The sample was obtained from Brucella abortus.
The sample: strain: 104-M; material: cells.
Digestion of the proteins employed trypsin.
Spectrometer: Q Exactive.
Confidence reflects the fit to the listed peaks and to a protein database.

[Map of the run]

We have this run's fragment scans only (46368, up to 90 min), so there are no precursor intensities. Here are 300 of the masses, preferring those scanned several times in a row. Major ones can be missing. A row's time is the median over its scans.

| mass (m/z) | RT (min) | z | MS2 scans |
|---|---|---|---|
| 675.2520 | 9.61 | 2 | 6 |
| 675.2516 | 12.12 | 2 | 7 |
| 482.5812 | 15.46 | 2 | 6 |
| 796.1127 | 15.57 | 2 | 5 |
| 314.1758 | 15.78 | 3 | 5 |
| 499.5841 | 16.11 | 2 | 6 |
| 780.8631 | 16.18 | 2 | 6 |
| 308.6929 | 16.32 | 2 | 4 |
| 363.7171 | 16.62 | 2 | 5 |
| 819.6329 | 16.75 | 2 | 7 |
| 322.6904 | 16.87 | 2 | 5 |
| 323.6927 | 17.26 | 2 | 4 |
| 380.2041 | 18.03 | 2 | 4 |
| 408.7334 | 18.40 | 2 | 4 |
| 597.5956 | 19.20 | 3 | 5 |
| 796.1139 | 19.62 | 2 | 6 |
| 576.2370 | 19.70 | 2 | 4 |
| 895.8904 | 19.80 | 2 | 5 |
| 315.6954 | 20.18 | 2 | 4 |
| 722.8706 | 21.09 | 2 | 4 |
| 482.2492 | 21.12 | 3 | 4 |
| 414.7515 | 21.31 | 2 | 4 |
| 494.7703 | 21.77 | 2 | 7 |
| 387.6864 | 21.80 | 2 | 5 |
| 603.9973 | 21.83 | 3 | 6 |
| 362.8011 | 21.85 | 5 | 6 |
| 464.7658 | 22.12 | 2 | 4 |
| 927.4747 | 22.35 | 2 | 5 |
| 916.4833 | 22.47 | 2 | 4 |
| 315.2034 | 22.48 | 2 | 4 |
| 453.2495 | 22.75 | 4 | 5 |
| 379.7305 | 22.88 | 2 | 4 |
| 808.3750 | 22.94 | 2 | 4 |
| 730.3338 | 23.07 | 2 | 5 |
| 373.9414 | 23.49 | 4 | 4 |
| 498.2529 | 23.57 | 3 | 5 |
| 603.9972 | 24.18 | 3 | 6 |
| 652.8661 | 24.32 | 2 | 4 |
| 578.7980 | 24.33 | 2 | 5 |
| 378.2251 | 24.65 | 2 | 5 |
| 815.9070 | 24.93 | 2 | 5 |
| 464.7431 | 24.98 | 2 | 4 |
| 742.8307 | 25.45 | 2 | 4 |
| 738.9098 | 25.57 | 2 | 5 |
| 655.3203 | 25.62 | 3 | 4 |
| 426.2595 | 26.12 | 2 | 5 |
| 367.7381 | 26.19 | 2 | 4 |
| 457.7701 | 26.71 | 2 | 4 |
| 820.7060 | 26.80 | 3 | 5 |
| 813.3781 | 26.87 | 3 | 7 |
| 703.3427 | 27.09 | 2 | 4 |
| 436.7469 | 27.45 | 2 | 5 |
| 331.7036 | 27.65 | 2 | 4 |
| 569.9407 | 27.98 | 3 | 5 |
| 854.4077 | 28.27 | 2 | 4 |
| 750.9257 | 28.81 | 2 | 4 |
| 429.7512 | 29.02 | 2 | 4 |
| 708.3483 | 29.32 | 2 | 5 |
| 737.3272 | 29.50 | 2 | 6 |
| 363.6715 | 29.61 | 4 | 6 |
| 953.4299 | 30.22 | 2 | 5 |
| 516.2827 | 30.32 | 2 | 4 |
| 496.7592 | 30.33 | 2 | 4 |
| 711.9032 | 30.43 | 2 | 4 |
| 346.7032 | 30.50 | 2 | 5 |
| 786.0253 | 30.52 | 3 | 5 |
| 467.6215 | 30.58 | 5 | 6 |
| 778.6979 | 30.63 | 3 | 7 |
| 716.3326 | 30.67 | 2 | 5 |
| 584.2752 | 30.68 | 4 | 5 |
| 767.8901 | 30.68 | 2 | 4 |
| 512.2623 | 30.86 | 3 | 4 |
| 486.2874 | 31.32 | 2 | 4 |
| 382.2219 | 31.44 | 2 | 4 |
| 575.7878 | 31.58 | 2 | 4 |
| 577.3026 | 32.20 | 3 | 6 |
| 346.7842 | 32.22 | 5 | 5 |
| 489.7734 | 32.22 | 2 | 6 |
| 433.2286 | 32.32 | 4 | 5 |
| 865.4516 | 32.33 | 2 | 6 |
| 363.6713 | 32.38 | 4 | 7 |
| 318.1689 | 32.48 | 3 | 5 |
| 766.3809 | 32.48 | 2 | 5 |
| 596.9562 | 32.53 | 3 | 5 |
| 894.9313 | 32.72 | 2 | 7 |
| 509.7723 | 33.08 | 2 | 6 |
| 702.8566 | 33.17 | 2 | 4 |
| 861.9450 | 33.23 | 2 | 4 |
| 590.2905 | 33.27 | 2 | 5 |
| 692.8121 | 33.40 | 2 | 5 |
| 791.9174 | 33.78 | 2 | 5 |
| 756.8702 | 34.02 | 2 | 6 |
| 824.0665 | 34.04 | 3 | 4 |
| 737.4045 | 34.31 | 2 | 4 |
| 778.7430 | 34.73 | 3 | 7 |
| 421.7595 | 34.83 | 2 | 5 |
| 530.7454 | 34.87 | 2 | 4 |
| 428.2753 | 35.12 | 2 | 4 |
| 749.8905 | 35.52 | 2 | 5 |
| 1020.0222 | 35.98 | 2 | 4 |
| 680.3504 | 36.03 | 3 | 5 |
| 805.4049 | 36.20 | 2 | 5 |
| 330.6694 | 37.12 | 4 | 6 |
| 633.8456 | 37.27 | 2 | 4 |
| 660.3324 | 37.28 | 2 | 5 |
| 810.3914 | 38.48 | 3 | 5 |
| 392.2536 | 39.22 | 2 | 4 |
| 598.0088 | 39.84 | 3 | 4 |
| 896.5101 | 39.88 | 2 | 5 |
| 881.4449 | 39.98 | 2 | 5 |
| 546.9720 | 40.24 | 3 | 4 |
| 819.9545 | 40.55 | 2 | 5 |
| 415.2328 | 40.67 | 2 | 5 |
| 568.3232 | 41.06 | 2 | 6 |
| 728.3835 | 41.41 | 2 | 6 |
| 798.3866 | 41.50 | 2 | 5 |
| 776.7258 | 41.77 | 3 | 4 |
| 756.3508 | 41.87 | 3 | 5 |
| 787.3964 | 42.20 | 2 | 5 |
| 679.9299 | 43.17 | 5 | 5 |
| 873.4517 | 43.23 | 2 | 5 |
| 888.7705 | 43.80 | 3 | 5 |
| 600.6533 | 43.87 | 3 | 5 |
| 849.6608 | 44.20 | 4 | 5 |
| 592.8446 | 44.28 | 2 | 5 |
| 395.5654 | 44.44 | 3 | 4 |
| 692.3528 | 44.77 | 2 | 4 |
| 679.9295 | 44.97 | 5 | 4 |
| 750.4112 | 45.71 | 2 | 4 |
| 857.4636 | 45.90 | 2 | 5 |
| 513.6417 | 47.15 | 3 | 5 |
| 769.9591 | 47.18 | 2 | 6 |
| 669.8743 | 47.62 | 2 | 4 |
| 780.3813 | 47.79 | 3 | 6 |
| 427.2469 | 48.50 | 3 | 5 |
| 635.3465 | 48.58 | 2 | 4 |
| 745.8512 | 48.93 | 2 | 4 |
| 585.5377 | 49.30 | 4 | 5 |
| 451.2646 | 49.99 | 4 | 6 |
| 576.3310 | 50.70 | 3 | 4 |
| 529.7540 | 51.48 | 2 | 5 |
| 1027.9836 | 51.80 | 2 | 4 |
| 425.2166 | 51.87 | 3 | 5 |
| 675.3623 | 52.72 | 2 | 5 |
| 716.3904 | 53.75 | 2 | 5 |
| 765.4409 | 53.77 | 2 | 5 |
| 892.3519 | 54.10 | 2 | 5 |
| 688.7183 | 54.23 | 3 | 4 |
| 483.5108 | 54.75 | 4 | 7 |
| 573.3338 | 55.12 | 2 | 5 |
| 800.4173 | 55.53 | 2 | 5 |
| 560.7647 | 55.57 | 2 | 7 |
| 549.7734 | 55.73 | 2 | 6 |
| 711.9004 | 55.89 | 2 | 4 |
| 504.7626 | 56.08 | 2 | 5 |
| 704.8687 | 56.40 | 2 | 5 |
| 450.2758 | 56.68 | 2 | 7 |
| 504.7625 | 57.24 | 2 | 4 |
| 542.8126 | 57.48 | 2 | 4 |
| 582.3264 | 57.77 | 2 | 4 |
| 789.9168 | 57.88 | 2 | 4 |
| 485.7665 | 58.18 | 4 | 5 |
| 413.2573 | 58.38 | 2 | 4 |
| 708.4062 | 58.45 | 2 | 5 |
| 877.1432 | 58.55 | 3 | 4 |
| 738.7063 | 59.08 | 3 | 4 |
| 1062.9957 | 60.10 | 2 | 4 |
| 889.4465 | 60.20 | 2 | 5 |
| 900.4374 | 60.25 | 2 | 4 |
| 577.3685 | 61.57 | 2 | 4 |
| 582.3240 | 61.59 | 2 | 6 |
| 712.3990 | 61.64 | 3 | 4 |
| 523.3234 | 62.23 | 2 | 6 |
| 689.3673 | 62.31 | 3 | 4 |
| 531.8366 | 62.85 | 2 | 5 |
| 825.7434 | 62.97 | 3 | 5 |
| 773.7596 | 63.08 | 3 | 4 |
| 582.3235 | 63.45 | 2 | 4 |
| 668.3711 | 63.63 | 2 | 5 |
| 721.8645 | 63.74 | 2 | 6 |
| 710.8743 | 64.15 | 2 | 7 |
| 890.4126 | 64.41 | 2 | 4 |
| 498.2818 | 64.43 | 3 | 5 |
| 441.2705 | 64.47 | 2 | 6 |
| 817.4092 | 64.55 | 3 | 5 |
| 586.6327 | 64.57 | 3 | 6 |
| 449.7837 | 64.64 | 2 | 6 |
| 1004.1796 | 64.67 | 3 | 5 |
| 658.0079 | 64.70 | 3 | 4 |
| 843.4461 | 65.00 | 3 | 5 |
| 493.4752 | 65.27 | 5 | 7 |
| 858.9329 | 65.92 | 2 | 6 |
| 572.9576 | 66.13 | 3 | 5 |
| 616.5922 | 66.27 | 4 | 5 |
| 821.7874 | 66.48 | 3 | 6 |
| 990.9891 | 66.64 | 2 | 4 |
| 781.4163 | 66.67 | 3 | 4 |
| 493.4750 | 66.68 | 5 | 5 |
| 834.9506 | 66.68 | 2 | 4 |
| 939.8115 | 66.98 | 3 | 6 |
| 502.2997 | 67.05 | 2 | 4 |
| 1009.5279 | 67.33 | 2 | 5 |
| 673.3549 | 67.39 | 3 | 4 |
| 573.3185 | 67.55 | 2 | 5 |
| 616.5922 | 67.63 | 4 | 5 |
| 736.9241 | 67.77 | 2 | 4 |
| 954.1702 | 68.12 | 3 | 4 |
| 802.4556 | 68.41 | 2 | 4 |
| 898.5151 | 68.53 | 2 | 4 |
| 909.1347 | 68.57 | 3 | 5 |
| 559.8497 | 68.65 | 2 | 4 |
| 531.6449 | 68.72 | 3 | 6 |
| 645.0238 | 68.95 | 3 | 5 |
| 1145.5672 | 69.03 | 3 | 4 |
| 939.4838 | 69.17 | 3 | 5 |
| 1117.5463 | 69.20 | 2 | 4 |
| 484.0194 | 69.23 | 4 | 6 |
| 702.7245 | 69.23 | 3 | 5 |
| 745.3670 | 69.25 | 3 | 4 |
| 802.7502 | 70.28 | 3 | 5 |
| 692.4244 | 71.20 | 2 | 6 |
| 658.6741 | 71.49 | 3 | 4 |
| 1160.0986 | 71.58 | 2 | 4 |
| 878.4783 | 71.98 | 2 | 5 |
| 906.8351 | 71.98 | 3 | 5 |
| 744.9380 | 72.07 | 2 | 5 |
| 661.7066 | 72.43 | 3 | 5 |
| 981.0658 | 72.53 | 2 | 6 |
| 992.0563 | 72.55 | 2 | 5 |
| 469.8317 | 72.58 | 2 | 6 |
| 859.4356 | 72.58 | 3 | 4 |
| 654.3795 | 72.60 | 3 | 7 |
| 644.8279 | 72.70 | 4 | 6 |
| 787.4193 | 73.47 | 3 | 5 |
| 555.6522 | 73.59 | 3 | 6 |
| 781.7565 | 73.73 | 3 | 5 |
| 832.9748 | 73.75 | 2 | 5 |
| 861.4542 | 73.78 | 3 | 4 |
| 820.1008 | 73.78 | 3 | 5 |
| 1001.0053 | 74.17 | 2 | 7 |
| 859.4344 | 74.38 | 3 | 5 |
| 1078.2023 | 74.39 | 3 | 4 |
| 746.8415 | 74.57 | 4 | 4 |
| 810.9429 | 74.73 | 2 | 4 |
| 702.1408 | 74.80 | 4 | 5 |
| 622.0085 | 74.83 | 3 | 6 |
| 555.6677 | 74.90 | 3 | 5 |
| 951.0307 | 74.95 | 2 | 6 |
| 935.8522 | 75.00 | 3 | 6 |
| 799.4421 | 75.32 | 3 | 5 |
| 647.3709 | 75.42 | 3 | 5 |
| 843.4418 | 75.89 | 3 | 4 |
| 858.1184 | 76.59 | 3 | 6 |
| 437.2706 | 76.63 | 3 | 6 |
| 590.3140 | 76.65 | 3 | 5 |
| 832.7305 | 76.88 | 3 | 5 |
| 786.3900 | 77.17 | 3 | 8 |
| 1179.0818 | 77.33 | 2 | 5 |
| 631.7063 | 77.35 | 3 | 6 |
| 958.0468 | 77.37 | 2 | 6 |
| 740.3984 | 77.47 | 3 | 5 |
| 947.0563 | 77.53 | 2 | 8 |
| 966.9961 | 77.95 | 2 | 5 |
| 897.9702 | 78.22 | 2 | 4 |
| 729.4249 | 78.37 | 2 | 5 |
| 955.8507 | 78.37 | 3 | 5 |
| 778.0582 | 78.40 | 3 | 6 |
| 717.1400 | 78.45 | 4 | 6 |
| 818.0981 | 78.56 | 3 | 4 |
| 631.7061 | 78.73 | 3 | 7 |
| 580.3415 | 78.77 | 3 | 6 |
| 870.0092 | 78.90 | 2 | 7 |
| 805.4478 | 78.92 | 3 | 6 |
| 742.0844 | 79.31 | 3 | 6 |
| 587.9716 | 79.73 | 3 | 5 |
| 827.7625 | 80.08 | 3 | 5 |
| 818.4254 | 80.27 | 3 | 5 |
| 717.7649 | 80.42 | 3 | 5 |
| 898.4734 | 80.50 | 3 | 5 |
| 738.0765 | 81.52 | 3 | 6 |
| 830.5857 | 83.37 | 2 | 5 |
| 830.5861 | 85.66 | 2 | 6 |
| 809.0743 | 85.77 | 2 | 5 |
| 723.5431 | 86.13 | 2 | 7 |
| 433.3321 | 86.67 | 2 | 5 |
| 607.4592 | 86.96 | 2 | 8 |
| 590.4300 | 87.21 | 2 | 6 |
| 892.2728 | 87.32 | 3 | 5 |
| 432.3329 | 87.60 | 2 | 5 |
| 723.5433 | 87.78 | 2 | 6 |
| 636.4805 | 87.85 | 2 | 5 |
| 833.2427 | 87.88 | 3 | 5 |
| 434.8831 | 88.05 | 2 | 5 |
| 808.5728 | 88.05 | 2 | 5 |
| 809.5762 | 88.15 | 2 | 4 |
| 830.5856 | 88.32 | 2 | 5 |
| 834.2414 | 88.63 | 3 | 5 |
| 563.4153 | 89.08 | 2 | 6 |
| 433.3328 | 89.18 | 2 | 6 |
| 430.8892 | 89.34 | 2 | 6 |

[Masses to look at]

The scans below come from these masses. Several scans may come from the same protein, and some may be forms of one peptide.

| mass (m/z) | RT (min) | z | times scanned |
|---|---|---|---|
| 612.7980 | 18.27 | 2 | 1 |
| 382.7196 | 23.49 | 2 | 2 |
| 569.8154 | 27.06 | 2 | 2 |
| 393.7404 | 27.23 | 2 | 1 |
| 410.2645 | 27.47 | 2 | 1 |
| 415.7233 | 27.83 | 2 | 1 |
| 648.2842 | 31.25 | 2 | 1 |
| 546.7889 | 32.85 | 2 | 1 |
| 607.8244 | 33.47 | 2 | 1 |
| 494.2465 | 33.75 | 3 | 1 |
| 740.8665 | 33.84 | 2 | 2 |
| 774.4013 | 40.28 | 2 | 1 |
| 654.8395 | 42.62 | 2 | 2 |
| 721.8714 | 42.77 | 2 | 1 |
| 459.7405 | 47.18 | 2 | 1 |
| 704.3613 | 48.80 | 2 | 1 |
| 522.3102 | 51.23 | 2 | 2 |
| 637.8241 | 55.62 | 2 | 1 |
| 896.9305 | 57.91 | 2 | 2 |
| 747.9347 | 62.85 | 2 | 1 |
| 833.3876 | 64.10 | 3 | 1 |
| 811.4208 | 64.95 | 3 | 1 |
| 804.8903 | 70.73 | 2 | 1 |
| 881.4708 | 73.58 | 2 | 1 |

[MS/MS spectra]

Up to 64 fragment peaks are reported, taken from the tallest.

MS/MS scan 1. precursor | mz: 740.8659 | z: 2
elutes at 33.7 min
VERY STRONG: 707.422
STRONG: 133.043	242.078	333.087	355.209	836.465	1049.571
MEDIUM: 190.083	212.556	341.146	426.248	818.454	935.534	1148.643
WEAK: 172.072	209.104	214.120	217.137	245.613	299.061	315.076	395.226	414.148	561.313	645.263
Peptide: DGC[+57.0215]VNVEPALAHAK (confidence 99%)
From: D-amino acid dehydrogenase (dadA, Q579E2)
Marked peaks: 707.42 is y(7) | 333.09 is b(3) | 1049.57 is y(10) | 836.47 is y(8) | 133.04 is imm. C(cam) | 355.21 is y(3) | 818.45 is y(8)-H2O | 935.53 is y(9) | 1148.64 is y(11) | 426.25 is y(4) | 561.31 is int(PALAHA) | 214.12 is int(VN) | 645.26 is b(6) | 209.10 is int(AH) | 315.08 is b(3)-H2O | 414.15 is b(4)-H2O

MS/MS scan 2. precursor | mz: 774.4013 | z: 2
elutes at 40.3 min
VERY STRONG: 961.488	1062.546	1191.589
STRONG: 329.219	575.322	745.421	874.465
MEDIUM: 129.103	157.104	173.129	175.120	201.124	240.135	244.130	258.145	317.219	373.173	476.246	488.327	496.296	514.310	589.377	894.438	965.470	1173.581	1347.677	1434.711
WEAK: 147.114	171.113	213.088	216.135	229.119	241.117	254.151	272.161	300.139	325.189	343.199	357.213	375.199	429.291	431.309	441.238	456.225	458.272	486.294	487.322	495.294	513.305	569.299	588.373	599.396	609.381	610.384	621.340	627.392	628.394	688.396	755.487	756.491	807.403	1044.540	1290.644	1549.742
Peptide: ISGVETSEGIVTAER (confidence 99%)
From: D-amino acid dehydrogenase (dadA, Q579E2)
Marked peaks: 1191.59 is y(11) | 1062.55 is y(10) | 961.49 is y(9) | 745.42 is y(7) | 329.22 is a(4) | 874.47 is y(8) | 240.14 is b(3)-H2O | 476.25 is y(4) | 1347.68 is y(13) | 258.15 is b(3) | 201.12 is b(2) | 1434.71 is y(14) | 173.13 is a(2) | 175.12 is y(1) | 373.17 is int(SGVE) | 244.13 is int(SGV) | 688.40 is y(6) | 375.20 is y(3) | 357.21 is b(4) | 254.15 is int(VTA-H2O) | 229.12 is int(VE) | 171.11 is int(GI) | 272.16 is int(VTA) | 1044.54 is y(10)-H2O | 569.30 is b(6)-H2O

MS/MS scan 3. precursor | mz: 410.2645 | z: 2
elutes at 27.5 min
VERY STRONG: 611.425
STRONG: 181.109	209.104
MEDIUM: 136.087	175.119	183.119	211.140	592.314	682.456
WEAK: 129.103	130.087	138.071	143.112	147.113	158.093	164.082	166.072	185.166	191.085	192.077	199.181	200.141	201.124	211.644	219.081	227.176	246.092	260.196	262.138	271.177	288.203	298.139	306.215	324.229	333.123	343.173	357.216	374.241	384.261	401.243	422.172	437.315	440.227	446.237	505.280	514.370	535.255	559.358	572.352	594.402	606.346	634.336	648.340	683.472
Peptide: HAPLILR (confidence 99%)
From: D-amino acid dehydrogenase (dadA, Q579E2)
Marked peaks: 611.43 is y(5) | 209.10 is b(2) | 181.11 is a(2) | 682.46 is y(6) | 175.12 is y(1) | 324.23 is int(PLI) | 594.40 is y(5)-NH3 | 514.37 is y(4) | 271.18 is y(2)-NH3 | 227.18 is int(LI) | 199.18 is int(LI-CO) | 306.22 is y(5)^2+ | 437.32 is int(PLIL) | 384.26 is y(3)-NH3 | 288.20 is y(2) | 158.09 is y(1)-NH3

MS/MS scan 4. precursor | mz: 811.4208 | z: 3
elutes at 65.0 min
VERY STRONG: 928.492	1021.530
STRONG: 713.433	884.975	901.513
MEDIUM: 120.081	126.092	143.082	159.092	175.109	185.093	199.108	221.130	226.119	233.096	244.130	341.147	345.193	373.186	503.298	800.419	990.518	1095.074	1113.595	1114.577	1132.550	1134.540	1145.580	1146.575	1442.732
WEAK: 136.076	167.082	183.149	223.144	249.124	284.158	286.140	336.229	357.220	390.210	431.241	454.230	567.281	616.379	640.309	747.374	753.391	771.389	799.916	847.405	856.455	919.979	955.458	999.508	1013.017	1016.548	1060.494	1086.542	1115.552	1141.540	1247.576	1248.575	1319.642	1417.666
Peptide: AATFWSGLRPMTPDSTPIIGGTR (confidence 99%)
From: D-amino acid dehydrogenase (dadA, Q579E2)
Marked peaks: 928.49 is y(18)^2+ | 1021.53 is y(19)^2+ | 713.43 is y(7) | 884.98 is y(17)^2+ | 901.51 is y(9) | 226.12 is b(3)-H2O | 1113.60 is y(11) | 1095.07 is y(20)^2+ | 244.13 is b(3) | 221.13 is int(TF-CO) | 159.09 is imm. W | 120.08 is imm. F | 503.30 is y(5) | 373.19 is b(4)-H2O | 1442.73 is y(14) | 233.10 is int(MT) | 800.42 is y(15)^2+ iso1 | 990.52 is b(9) | 199.11 is int(TP) | 1145.58 is y(21)^2+ | 143.08 is b(2) | 390.21 is y(4) | 286.14 is int(STP) | 357.22 is y(7)^2+ | 799.92 is y(15)^2+ | 999.51 is y(10)-NH3 | 919.98 is y(18)-NH3^2+ | 1013.02 is b(19)-H2O^2+ | 249.12 is int(TF) | 616.38 is y(6) | 1016.55 is y(10)

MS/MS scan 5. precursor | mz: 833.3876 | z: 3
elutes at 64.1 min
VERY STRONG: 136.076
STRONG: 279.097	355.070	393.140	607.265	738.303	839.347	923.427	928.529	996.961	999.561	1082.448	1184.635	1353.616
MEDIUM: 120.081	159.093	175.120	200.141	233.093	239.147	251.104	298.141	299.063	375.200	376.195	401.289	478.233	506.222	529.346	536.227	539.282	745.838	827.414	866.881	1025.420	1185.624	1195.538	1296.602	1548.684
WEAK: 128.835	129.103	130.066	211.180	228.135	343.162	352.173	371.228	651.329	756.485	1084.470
Peptide: YDNLFINAGHGTLGWTMAC[+57.0215]GSGR (confidence 99%)
From: D-amino acid dehydrogenase (dadA, Q579E2)
Marked peaks: 136.08 is imm. Y | 1082.45 is y(10) | 393.14 is b(3) | 1353.62 is y(13) | 839.35 is y(8) | 279.10 is b(2) | 607.27 is y(6) | 738.30 is y(7) | 923.43 is y(18)^2+ | 996.96 is y(19)^2+ | 866.88 is y(17)^2+ | 1025.42 is y(9) | 120.08 is imm. F | 1296.60 is y(12) | 745.84 is y(14)^2+ | 1195.54 is y(11) | 536.23 is y(5) | 251.10 is a(2) | 233.09 is int(TM) | 200.14 is int(NL-CO) | 376.20 is y(4) | 375.20 is int(NLF) | 506.22 is b(4) | 478.23 is a(4) | 175.12 is y(1) | 159.09 is imm. W | 343.16 is int(DNL) | 228.14 is int(NL)

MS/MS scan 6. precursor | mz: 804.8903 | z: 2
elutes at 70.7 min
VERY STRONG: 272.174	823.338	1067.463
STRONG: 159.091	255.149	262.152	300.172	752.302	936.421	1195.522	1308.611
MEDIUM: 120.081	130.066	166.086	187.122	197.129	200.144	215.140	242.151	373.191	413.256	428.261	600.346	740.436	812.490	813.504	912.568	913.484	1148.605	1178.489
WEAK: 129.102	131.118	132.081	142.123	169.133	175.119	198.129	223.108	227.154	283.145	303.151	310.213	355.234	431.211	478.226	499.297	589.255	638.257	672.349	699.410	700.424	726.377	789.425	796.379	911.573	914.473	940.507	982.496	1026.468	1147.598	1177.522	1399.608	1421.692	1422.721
Peptide: WLLQMLANC[+57.0215]TDSR selected as M+1 (confidence 99%)
From: D-amino acid dehydrogenase (dadA, Q579E2)
Marked peaks: 272.17 is a(2) | 1067.46 is y(9) | 823.34 is y(7) | 300.17 is b(2) | 1308.61 is y(11) | 936.42 is y(8) | 262.15 is y(2) | 1195.52 is y(10) | 159.09 is imm. W | 752.30 is y(6) | 242.15 is int(LQ) | 1178.49 is y(10)-NH3 | 413.26 is b(3) | 373.19 is int(LQM) | 175.12 is y(1) | 638.26 is y(5) | 355.23 is int(LLQ) | 478.23 is y(4) | 1177.52 is y(10)-H2O | 589.26 is y(10)-H2O^2+ | 1421.69 is y(12) | 672.35 is b(5)

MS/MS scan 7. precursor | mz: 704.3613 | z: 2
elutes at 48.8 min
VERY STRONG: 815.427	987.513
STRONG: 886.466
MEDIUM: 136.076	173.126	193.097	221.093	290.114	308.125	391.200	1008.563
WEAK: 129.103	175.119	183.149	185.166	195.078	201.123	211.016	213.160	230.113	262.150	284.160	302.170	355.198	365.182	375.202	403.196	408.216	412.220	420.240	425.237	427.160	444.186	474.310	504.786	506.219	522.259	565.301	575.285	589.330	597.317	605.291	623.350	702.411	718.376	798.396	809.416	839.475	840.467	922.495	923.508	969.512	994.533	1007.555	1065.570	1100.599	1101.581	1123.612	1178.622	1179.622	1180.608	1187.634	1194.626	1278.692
Peptide: GYSITAPIVDESR (confidence 99%)
From: D-amino acid dehydrogenase (dadA, Q579E2)
Marked peaks: 815.43 is y(7) | 987.51 is y(9) | 886.47 is y(8) | 290.11 is b(3)-H2O | 193.10 is a(2) | 308.13 is b(3) | 136.08 is imm. Y | 221.09 is b(2) | 391.20 is y(3) | 1187.63 is y(11) | 1100.60 is y(10) | 262.15 is y(2) | 185.17 is int(IV-CO) | 408.22 is y(7)^2+ | 213.16 is int(IV) | 605.29 is y(5) | 175.12 is y(1) | 284.16 is int(SIT-H2O) | 302.17 is int(SIT) | 201.12 is int(SI) | 403.20 is b(4)-H2O | 798.40 is y(7)-NH3 | 506.22 is y(4) | 575.29 is b(6)-H2O | 425.24 is int(PIVD) | 718.38 is y(6) | 969.51 is y(9)-H2O | 522.26 is b(5)

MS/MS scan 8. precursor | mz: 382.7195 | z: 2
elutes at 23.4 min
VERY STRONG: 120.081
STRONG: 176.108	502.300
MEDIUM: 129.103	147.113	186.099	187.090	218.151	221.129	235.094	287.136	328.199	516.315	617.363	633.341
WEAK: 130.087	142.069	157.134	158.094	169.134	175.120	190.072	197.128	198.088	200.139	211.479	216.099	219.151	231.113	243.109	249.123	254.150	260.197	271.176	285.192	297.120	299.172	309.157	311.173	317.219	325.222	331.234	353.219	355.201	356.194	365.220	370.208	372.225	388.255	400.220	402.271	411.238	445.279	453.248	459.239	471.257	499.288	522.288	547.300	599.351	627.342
Peptide: FTNALAK (confidence 99%)
From: D-amino acid dehydrogenase (dadA, Q579E2)
Marked peaks: 120.08 is imm. F | 617.36 is y(6) | 516.32 is y(5) | 221.13 is a(2) | 218.15 is y(2) | 129.10 is y(1)-H2O | 147.11 is y(1) | 287.14 is int(TNA) | 299.17 is int(NAL) | 331.23 is y(3) | 402.27 is y(4) | 130.09 is y(1)-NH3 | 216.10 is int(TN) | 249.12 is b(2) | 400.22 is int(TNAL) | 231.11 is b(2)-H2O | 370.21 is int(NALA) | 200.14 is y(2)-H2O | 599.35 is y(6)-H2O | 499.29 is y(5)-NH3 | 198.09 is int(TN-H2O)

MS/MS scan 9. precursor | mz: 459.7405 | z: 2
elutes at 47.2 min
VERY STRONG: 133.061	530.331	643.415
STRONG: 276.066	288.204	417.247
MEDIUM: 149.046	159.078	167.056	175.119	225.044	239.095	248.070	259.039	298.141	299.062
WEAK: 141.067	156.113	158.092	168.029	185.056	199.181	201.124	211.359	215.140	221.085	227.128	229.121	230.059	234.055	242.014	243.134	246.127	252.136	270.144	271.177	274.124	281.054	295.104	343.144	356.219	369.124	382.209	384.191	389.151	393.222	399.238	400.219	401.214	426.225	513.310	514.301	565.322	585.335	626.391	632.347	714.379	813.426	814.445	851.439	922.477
Peptide: DC[+57.0215]LIELR (confidence 99%)
From: D-amino acid dehydrogenase (dadA, Q579E2)
Marked peaks: 643.42 is y(5) | 530.33 is y(4) | 288.20 is y(2) | 276.07 is b(2) | 417.25 is y(3) | 175.12 is y(1) | 248.07 is a(2) | 246.13 is int(C[+57.0215]L-CO) | 271.18 is y(2)-NH3 | 158.09 is y(1)-NH3 | 389.15 is b(3) | 356.22 is int(LIE) | 243.13 is int(IE) | 399.24 is y(3)-H2O | 215.14 is int(IE-CO) | 626.39 is y(5)-NH3 | 400.22 is y(3)-NH3 | 513.31 is y(4)-NH3 | 274.12 is int(C[+57.0215]L) | 393.22 is y(6)-H2O^2+
Further peaks fit a co-eluting peptide: ILDLAHEALPER (3+, m/z 459.59): 401.21 is y(3) | 514.30 is y(4) | 585.34 is y(5) | 714.38 is y(6) | 851.44 is y(7) | 922.48 is y(8)

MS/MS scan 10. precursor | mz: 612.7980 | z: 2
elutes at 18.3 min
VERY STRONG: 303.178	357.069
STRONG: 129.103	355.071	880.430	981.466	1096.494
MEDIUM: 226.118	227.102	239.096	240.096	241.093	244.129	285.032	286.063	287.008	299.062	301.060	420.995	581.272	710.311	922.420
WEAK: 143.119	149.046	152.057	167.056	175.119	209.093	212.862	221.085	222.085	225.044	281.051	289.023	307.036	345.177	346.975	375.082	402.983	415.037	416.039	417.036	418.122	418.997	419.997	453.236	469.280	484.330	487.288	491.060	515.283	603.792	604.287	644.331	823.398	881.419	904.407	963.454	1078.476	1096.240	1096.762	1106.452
Peptide: KDTGIEYDQR (confidence 99%)
From: D-amino acid dehydrogenase (dadA, Q579E2)
Marked peaks: 303.18 is y(2) | 1096.49 is y(9) | 981.47 is y(8) | 710.31 is y(5) | 244.13 is b(2) | 922.42 is b(8) | 581.27 is y(4) | 226.12 is b(2)-H2O | 227.10 is b(2)-NH3 | 175.12 is y(1) | 823.40 is y(6) | 604.29 is precursor-NH3^2+ | 487.29 is a(5) | 603.79 is precursor-H2O^2+ | 1078.48 is y(9)-H2O | 345.18 is b(3) | 904.41 is b(8)-H2O | 515.28 is b(5) | 644.33 is b(6) | 963.45 is y(8)-H2O

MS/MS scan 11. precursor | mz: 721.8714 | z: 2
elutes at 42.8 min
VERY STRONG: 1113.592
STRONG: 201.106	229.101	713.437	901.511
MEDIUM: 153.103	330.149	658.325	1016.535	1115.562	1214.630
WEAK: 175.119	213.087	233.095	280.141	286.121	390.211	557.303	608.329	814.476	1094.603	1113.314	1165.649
Compared with scan 4, the neutral mass is about 989.51 Da lighter. Shared peaks include scan 4's y(4), y(7), y(9), y(10) and y(11).
Peptide: PMTPDSTPIIGGTR (confidence 99%)
From: D-amino acid dehydrogenase (dadA, Q579E2)
Marked peaks: 1113.59 is y(11) | 229.10 is b(2) | 713.44 is y(7) | 201.11 is a(2) | 901.51 is y(9) | 330.15 is b(3) | 1214.63 is y(12) | 1016.54 is y(10) | 175.12 is y(1) | 390.21 is y(4) | 233.10 is int(MT) | 213.09 is int(PD) | 557.30 is y(11)^2+ | 814.48 is y(8)

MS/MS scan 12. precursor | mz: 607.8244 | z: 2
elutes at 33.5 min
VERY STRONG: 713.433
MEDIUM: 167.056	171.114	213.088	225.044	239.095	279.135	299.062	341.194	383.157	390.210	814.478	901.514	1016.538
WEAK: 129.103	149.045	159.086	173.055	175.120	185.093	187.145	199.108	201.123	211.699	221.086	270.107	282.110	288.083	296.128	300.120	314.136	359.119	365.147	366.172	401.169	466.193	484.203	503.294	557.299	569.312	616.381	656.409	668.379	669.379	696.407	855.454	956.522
Compared with scan 11, the neutral mass is about 228.09 Da lighter. Recurring here: scan 11's y(1), y(4), y(7), y(8), y(9), y(10) and y(11)^2+.
Peptide: TPDSTPIIGGTR (confidence 99%)
From: D-amino acid dehydrogenase (dadA, Q579E2)
Marked peaks: 713.43 is y(7) | 1016.54 is y(10) | 901.51 is y(9) | 213.09 is int(PD) | 814.48 is y(8) | 383.16 is b(4)-H2O | 390.21 is y(4) | 171.11 is a(2) | 175.12 is y(1) | 401.17 is b(4) | 314.14 is b(3) | 503.29 is y(5) | 185.09 is int(PD-CO) | 199.11 is b(2) | 484.20 is b(5)-H2O | 300.12 is int(PDS) | 296.13 is b(3)-H2O | 616.38 is y(6) | 557.30 is y(11)^2+ | 696.41 is y(7)-NH3 | 282.11 is int(PDS-H2O)

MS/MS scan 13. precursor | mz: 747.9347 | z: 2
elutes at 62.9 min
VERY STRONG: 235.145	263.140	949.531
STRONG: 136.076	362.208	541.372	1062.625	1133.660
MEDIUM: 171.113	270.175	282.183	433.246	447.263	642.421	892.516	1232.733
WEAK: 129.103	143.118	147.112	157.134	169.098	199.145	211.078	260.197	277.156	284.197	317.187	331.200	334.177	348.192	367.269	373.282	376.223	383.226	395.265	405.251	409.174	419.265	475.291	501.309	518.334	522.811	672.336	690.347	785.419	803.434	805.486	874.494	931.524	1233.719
Peptide: YVVALGSYTPALIK (confidence 99%)
From: D-amino acid dehydrogenase (dadA, Q579E2)
Marked peaks: 949.53 is y(9) | 263.14 is b(2) | 235.15 is a(2) | 541.37 is y(5) | 136.08 is imm. Y | 362.21 is b(3) | 1133.66 is y(11) | 1062.63 is y(10) | 433.25 is b(4) | 1232.73 is y(12) | 892.52 is y(8) | 642.42 is y(6) | 282.18 is int(PAL) | 171.11 is int(VA) | 805.49 is y(7) | 405.25 is a(4) | 284.20 is int(VAL) | 395.27 is int(PALI) | 931.52 is y(9)-H2O | 147.11 is y(1) | 143.12 is int(VA-CO) | 373.28 is y(3) | 169.10 is int(PA) | 199.15 is int(VV) | 260.20 is y(2) | 522.81 is y(10)-H2O^2+ | 129.10 is y(1)-H2O | 409.17 is int(GSYT)

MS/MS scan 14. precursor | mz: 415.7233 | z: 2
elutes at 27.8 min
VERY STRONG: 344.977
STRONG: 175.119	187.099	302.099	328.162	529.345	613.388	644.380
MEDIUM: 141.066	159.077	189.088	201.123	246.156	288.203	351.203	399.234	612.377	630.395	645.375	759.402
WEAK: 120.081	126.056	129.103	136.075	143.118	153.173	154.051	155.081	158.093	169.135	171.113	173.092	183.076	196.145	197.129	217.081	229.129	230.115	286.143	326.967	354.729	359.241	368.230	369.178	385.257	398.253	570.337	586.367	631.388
Peptide: ADDLGIAR (confidence 99%)
From: D-amino acid dehydrogenase (dadA, Q579E2)
Marked peaks: 644.38 is y(6) | 529.35 is y(5) | 175.12 is y(1) | 302.10 is b(3) | 759.40 is y(7) | 399.23 is y(4)-NH3 | 159.08 is a(2) | 246.16 is y(2) | 229.13 is y(2)-NH3 | 158.09 is y(1)-NH3 | 359.24 is y(3) | 398.25 is y(4)-H2O | 286.14 is int(DLG)

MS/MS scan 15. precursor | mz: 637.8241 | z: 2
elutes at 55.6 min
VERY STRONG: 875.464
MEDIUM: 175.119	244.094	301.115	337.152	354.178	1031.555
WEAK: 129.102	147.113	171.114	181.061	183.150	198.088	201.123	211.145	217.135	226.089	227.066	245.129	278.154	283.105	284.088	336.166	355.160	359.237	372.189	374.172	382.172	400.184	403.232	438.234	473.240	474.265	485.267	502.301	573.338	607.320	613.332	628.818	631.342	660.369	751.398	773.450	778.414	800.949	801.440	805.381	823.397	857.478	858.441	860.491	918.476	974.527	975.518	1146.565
Peptide: QDGVPFEVLDR (confidence 99%)
From: D-amino acid dehydrogenase (dadA, Q579E2)
Marked peaks: 875.46 is y(7) | 301.12 is b(3) | 175.12 is y(1) | 244.09 is b(2) | 1031.56 is y(9) | 382.17 is b(4)-H2O | 283.11 is b(3)-H2O | 631.34 is y(5) | 438.23 is y(7)^2+ | 778.41 is y(6) | 502.30 is y(4) | 217.14 is int(PF-CO) | 227.07 is b(2)-NH3 | 372.19 is a(4) | 628.82 is precursor-H2O^2+ | 245.13 is int(PF) | 374.17 is int(PFE) | 400.18 is b(4) | 284.09 is b(3)-NH3 | 974.53 is y(8) | 473.24 is int(VPFE) | 858.44 is y(7)-NH3 | 403.23 is y(3) | 613.33 is y(5)-H2O

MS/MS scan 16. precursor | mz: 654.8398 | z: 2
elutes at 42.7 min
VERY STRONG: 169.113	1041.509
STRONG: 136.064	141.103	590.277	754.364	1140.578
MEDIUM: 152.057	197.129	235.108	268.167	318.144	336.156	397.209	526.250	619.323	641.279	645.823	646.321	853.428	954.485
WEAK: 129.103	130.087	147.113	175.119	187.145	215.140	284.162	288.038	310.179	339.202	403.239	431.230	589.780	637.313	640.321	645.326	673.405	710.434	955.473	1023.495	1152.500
Peptide: APVSTVLDESYK (confidence 99%)
From: D-amino acid dehydrogenase (dadA, Q579E2)
Marked peaks: 1041.51 is y(9) | 1140.58 is y(10) | 141.10 is a(2) | 754.36 is y(6) | 954.49 is y(8) | 646.32 is precursor-NH3^2+ | 853.43 is y(7) | 526.25 is y(4) | 197.13 is int(PV) | 397.21 is y(3) | 641.28 is y(5) | 645.82 is precursor-H2O^2+ | 619.32 is y(11)^2+ | 268.17 is b(3) | 147.11 is y(1) | 310.18 is y(2) | 129.10 is y(1)-H2O | 1023.50 is y(9)-H2O | 284.16 is int(PVS) | 130.09 is y(1)-NH3

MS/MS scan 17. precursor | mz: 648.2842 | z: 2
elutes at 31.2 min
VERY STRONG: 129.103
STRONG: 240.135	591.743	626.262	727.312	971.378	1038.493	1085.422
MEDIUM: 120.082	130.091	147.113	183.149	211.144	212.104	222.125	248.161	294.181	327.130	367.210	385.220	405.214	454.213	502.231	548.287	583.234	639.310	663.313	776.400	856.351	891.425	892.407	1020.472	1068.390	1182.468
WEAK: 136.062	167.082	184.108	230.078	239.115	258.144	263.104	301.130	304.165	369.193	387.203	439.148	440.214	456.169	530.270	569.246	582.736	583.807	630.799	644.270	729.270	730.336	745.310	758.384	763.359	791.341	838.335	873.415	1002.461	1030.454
Peptide: LPNDETGDC[+57.0215]FK (confidence 99%)
From: D-amino acid dehydrogenase (dadA, Q579E2)
Marked peaks: 129.10 is y(1)-H2O | 1085.42 is y(9) | 591.74 is y(10)^2+ | 971.38 is y(8) | 626.26 is y(5) | 856.35 is y(7) | 212.10 is int(PN) | 454.21 is y(3) | 1182.47 is y(10) | 120.08 is imm. F | 183.15 is a(2) | 147.11 is y(1) | 327.13 is int(PND) | 211.14 is b(2) | 1068.39 is y(9)-NH3 | 294.18 is y(2) | 583.23 is y(10)-NH3^2+ | 838.34 is y(7)-H2O | 582.74 is y(10)-H2O^2+ | 440.21 is b(4) | 456.17 is int(PNDE) | 184.11 is int(PN-CO) | 230.08 is int(ND)
Further peaks fit a co-eluting peptide: EKFDLDYHTK (2+, m/z 648.32): 248.16 is y(2) | 258.14 is b(2) | 385.22 is y(3) | 405.21 is b(3) | 548.29 is y(4) | 663.31 is y(5) | 891.43 is y(7) | 1038.49 is y(8)

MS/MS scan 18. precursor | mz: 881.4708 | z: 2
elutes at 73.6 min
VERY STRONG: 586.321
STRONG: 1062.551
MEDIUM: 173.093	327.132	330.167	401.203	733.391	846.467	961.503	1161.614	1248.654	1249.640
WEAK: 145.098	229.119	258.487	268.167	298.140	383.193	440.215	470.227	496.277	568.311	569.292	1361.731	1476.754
Peptide: ATLDLSVTDLFPGGDLK (confidence 99%)
From: D-amino acid dehydrogenase (dadA, Q579E2)
Marked peaks: 586.32 is y(6) | 1062.55 is y(10) | 1248.65 is y(12) | 733.39 is y(7) | 401.20 is b(4) | 1161.61 is y(11) | 330.17 is int(TLD) | 961.50 is y(9) | 173.09 is b(2) | 327.13 is int(PGGD) | 846.47 is y(8) | 568.31 is y(6)-H2O | 268.17 is b(3)-H2O | 1361.73 is y(13) | 145.10 is a(2) | 1476.75 is y(14) | 229.12 is int(LD) | 569.29 is y(6)-NH3 | 383.19 is b(4)-H2O | 496.28 is b(5)-H2O | 440.22 is int(PGGDL)

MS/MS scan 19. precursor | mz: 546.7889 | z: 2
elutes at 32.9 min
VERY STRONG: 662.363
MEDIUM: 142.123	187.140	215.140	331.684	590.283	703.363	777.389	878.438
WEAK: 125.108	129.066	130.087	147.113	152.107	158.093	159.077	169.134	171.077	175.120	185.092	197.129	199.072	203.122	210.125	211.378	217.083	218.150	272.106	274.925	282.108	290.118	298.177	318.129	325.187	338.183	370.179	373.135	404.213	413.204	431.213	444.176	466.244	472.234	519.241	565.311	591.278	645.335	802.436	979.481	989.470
Peptide: LTTDPVQYR (confidence 99%)
From: D-amino acid dehydrogenase (dadA, Q579E2)
Marked peaks: 662.36 is y(5) | 878.44 is y(7) | 331.68 is y(5)^2+ | 215.14 is b(2) | 777.39 is y(6) | 197.13 is b(2)-H2O | 979.48 is y(8) | 466.24 is y(3) | 565.31 is y(4) | 325.19 is int(PVQ) | 338.18 is y(2) | 175.12 is y(1) | 298.18 is b(3)-H2O | 645.34 is y(5)-NH3 | 318.13 is int(TTD) | 217.08 is int(TD) | 431.21 is b(4) | 413.20 is b(4)-H2O | 199.07 is int(TD-H2O) | 158.09 is y(1)-NH3
Further peaks fit a co-eluting peptide: GTMVLADADAK (2+, m/z 546.28): 147.11 is y(1) | 159.08 is b(2) | 218.15 is y(2) | 290.12 is b(3) | 404.21 is y(4) | 519.24 is y(5) | 590.28 is y(6) | 703.36 is y(7) | 802.44 is y(8)

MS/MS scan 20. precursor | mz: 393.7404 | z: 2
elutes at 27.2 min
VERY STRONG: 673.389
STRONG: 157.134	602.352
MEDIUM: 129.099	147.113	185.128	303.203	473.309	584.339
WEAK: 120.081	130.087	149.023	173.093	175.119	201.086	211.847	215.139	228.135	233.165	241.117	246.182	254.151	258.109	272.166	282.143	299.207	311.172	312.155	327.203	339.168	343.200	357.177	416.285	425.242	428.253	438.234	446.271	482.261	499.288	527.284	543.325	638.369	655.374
Peptide: IAEGLGVK (confidence 99%)
From: D-amino acid dehydrogenase (dadA, Q579E2)
Marked peaks: 673.39 is y(7) | 602.35 is y(6) | 157.13 is a(2) | 473.31 is y(5) | 303.20 is y(3) | 185.13 is b(2) | 584.34 is y(6)-H2O | 147.11 is y(1) | 130.09 is y(1)-NH3 | 258.11 is int(AEG) | 416.29 is y(4) | 357.18 is int(EGLG) | 246.18 is y(2) | 228.14 is int(GLG) | 327.20 is int(GLGV) | 201.09 is int(AE) | 655.37 is y(7)-H2O | 173.09 is int(AE-CO)

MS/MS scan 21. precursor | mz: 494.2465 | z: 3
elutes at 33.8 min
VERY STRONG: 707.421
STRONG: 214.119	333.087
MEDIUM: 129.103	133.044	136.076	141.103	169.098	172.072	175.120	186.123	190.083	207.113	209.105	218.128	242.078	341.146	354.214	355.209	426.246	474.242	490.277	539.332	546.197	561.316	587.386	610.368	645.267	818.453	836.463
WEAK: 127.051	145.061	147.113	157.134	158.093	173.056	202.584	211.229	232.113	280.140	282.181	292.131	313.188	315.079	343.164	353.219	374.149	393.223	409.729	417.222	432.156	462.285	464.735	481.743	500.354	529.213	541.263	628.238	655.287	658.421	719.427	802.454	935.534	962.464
Same neutral mass as scan 1, at another charge and at about the same time. Recurring here: that scan's b(3), b(6), y(3), y(4), y(7), y(8) and y(9).
Peptide: DGC[+57.0215]VNVEPALAHAK (confidence 99%)
From: D-amino acid dehydrogenase (dadA, Q579E2)
Marked peaks: 707.42 is y(7) | 333.09 is b(3) | 214.12 is int(VN) | 354.21 is y(7)^2+ | 355.21 is y(3) | 133.04 is imm. C(cam) | 610.37 is y(6) | 539.33 is y(5) | 186.12 is int(VN-CO) | 490.28 is int(PALAH) | 645.27 is b(6) | 209.11 is int(AH) | 561.32 is int(PALAHA) | 169.10 is int(PA) | 426.25 is y(4) | 546.20 is b(5) | 129.10 is y(1)-H2O | 141.10 is int(PA-CO) | 836.46 is y(8) | 818.45 is y(8)-H2O | 343.16 is int(NVE) | 393.22 is int(ALAH) | 374.15 is int(C[+57.0215]VN) | 173.06 is b(2) | 280.14 is int(AHA) | 145.06 is a(2) | 432.16 is b(4) | 628.24 is b(6)-NH3 | 313.19 is int(VNV) | 315.08 is b(3)-H2O | 935.53 is y(9) | 353.22 is int(PALA) | 409.73 is y(8)-H2O^2+ | 282.18 is int(PAL) | 147.11 is y(1)

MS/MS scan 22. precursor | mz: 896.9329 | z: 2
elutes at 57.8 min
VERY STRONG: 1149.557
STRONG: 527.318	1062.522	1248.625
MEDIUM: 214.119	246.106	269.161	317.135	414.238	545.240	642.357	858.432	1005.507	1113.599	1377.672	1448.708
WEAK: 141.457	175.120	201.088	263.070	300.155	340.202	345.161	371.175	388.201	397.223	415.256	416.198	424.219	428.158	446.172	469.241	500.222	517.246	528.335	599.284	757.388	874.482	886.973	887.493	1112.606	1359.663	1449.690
Peptide: VGGMAEVSGFTDDLPAAR (confidence 99%)
From: D-amino acid dehydrogenase (dadA, Q579E2)
Marked peaks: 1149.56 is y(11) | 1248.63 is y(12) | 1062.52 is y(10) | 1377.67 is y(13) | 1448.71 is y(14) | 545.24 is b(6) | 858.43 is y(8) | 214.12 is b(3) | 1005.51 is y(9) | 642.36 is y(6) | 201.09 is int(AE) | 517.25 is a(6) | 397.22 is y(4)-NH3 | 757.39 is y(7) | 175.12 is y(1) | 1359.66 is y(13)-H2O | 345.16 is b(4) | 416.20 is b(5) | 300.16 is int(AEV) | 388.20 is a(5)

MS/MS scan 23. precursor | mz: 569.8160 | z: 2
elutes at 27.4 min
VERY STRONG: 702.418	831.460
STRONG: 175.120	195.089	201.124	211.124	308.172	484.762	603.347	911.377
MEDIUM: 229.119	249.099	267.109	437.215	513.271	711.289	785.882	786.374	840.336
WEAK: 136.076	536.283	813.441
Peptide: LGHEVTVIDR (confidence 99%)
From: D-amino acid dehydrogenase (dadA, Q579E2)
Marked peaks: 831.46 is y(7) | 702.42 is y(6) | 175.12 is y(1) | 484.76 is y(8)^2+ | 603.35 is y(5) | 308.17 is b(3) | 201.12 is int(VT) | 195.09 is int(GH) | 267.11 is int(HE) | 437.22 is b(4) | 513.27 is y(9)^2+ | 249.10 is int(HE-H2O) | 229.12 is int(EV) | 813.44 is y(7)-H2O | 536.28 is b(5)

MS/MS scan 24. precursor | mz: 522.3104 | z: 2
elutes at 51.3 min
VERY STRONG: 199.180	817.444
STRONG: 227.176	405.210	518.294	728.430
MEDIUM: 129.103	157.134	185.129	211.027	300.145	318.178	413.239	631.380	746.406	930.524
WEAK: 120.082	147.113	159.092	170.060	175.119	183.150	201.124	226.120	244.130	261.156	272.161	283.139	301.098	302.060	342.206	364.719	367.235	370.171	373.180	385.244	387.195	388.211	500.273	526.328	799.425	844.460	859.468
Peptide: LLADLISGNK (confidence 99%)
From: D-amino acid dehydrogenase (dadA, Q579E2)
Marked peaks: 817.44 is y(8) | 199.18 is a(2) | 405.21 is y(4) | 227.18 is b(2) | 518.29 is y(5) | 631.38 is y(6) | 746.41 is y(7) | 930.52 is y(9) | 157.13 is int(LA-CO) | 185.13 is int(LA) | 129.10 is y(1)-H2O | 318.18 is y(3) | 413.24 is b(4) | 261.16 is y(2) | 385.24 is a(4) | 387.20 is y(4)-H2O | 201.12 is int(IS) | 244.13 is y(2)-NH3 | 147.11 is y(1) | 526.33 is b(5) | 342.21 is int(DLI)

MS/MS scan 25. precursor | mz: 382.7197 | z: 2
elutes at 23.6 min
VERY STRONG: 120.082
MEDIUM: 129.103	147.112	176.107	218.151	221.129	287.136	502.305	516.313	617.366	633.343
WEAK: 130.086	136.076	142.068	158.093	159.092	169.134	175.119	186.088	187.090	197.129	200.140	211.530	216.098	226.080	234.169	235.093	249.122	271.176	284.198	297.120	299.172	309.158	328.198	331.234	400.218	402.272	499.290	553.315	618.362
Same precursor as scan 8 and at about the same time. The peaks in common include scan 8's b(2), y(1), y(2), y(3), y(4), y(5) and y(6).
Peptide: FTNALAK (confidence 99%)
From: D-amino acid dehydrogenase (dadA, Q579E2)
Marked peaks: 120.08 is imm. F | 617.37 is y(6) | 221.13 is a(2) | 287.14 is int(TNA) | 516.31 is y(5) | 218.15 is y(2) | 147.11 is y(1) | 129.10 is y(1)-H2O | 299.17 is int(NAL) | 186.09 is int(NA) | 331.23 is y(3) | 158.09 is int(NA-CO) | 130.09 is y(1)-NH3 | 216.10 is int(TN) | 402.27 is y(4) | 249.12 is b(2) | 499.29 is y(5)-NH3 | 200.14 is y(2)-H2O | 400.22 is int(TNAL)

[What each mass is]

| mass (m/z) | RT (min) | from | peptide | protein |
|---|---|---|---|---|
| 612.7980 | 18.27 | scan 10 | KDTGIEYDQR | dadA |
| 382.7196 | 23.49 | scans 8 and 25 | FTNALAK | dadA |
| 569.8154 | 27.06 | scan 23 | LGHEVTVIDR | dadA |
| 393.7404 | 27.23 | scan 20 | IAEGLGVK | dadA |
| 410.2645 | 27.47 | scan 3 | HAPLILR | dadA |
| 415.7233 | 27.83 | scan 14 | ADDLGIAR | dadA |
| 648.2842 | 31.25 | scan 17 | LPNDETGDC[+57.0215]FK | dadA |
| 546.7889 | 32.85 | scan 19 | LTTDPVQYR | dadA |
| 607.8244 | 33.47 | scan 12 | TPDSTPIIGGTR | dadA |
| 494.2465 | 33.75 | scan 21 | DGC[+57.0215]VNVEPALAHAK | dadA |
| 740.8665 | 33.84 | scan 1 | DGC[+57.0215]VNVEPALAHAK | dadA |
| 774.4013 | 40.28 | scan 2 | ISGVETSEGIVTAER | dadA |
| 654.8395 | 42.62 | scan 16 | APVSTVLDESYK | dadA |
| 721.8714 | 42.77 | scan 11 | PMTPDSTPIIGGTR | dadA |
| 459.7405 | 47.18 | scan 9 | DC[+57.0215]LIELR | dadA |
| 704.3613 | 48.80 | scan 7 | GYSITAPIVDESR | dadA |
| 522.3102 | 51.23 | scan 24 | LLADLISGNK | dadA |
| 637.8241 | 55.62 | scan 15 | QDGVPFEVLDR | dadA |
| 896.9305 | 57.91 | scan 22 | VGGMAEVSGFTDDLPAAR | dadA |
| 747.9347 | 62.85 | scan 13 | YVVALGSYTPALIK | dadA |
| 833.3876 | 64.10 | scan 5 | YDNLFINAGHGTLGWTMAC[+57.0215]GSGR | dadA |
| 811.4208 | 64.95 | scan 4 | AATFWSGLRPMTPDSTPIIGGTR | dadA |
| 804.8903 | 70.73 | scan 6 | WLLQMLANC[+57.0215]TDSR selected as M+1 | dadA |
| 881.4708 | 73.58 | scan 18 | ATLDLSVTDLFPGGDLK | dadA |

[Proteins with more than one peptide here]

- Scans 1, 2, 3, 4, 5, 6, 7, 8, 9, 10, 11, 12, 13, 14, 15, 16, 17, 18, 19, 20, 21, 22, 23, 24 and 25: 23 peptides of D-amino acid dehydrogenase (dadA, Q579E2). These scans cover residues 22-31, 72-100, 117-133, 159-183, 192-217, 234-262, 275-299, 311-328, 330-402 and 407-414 of its 416 residues.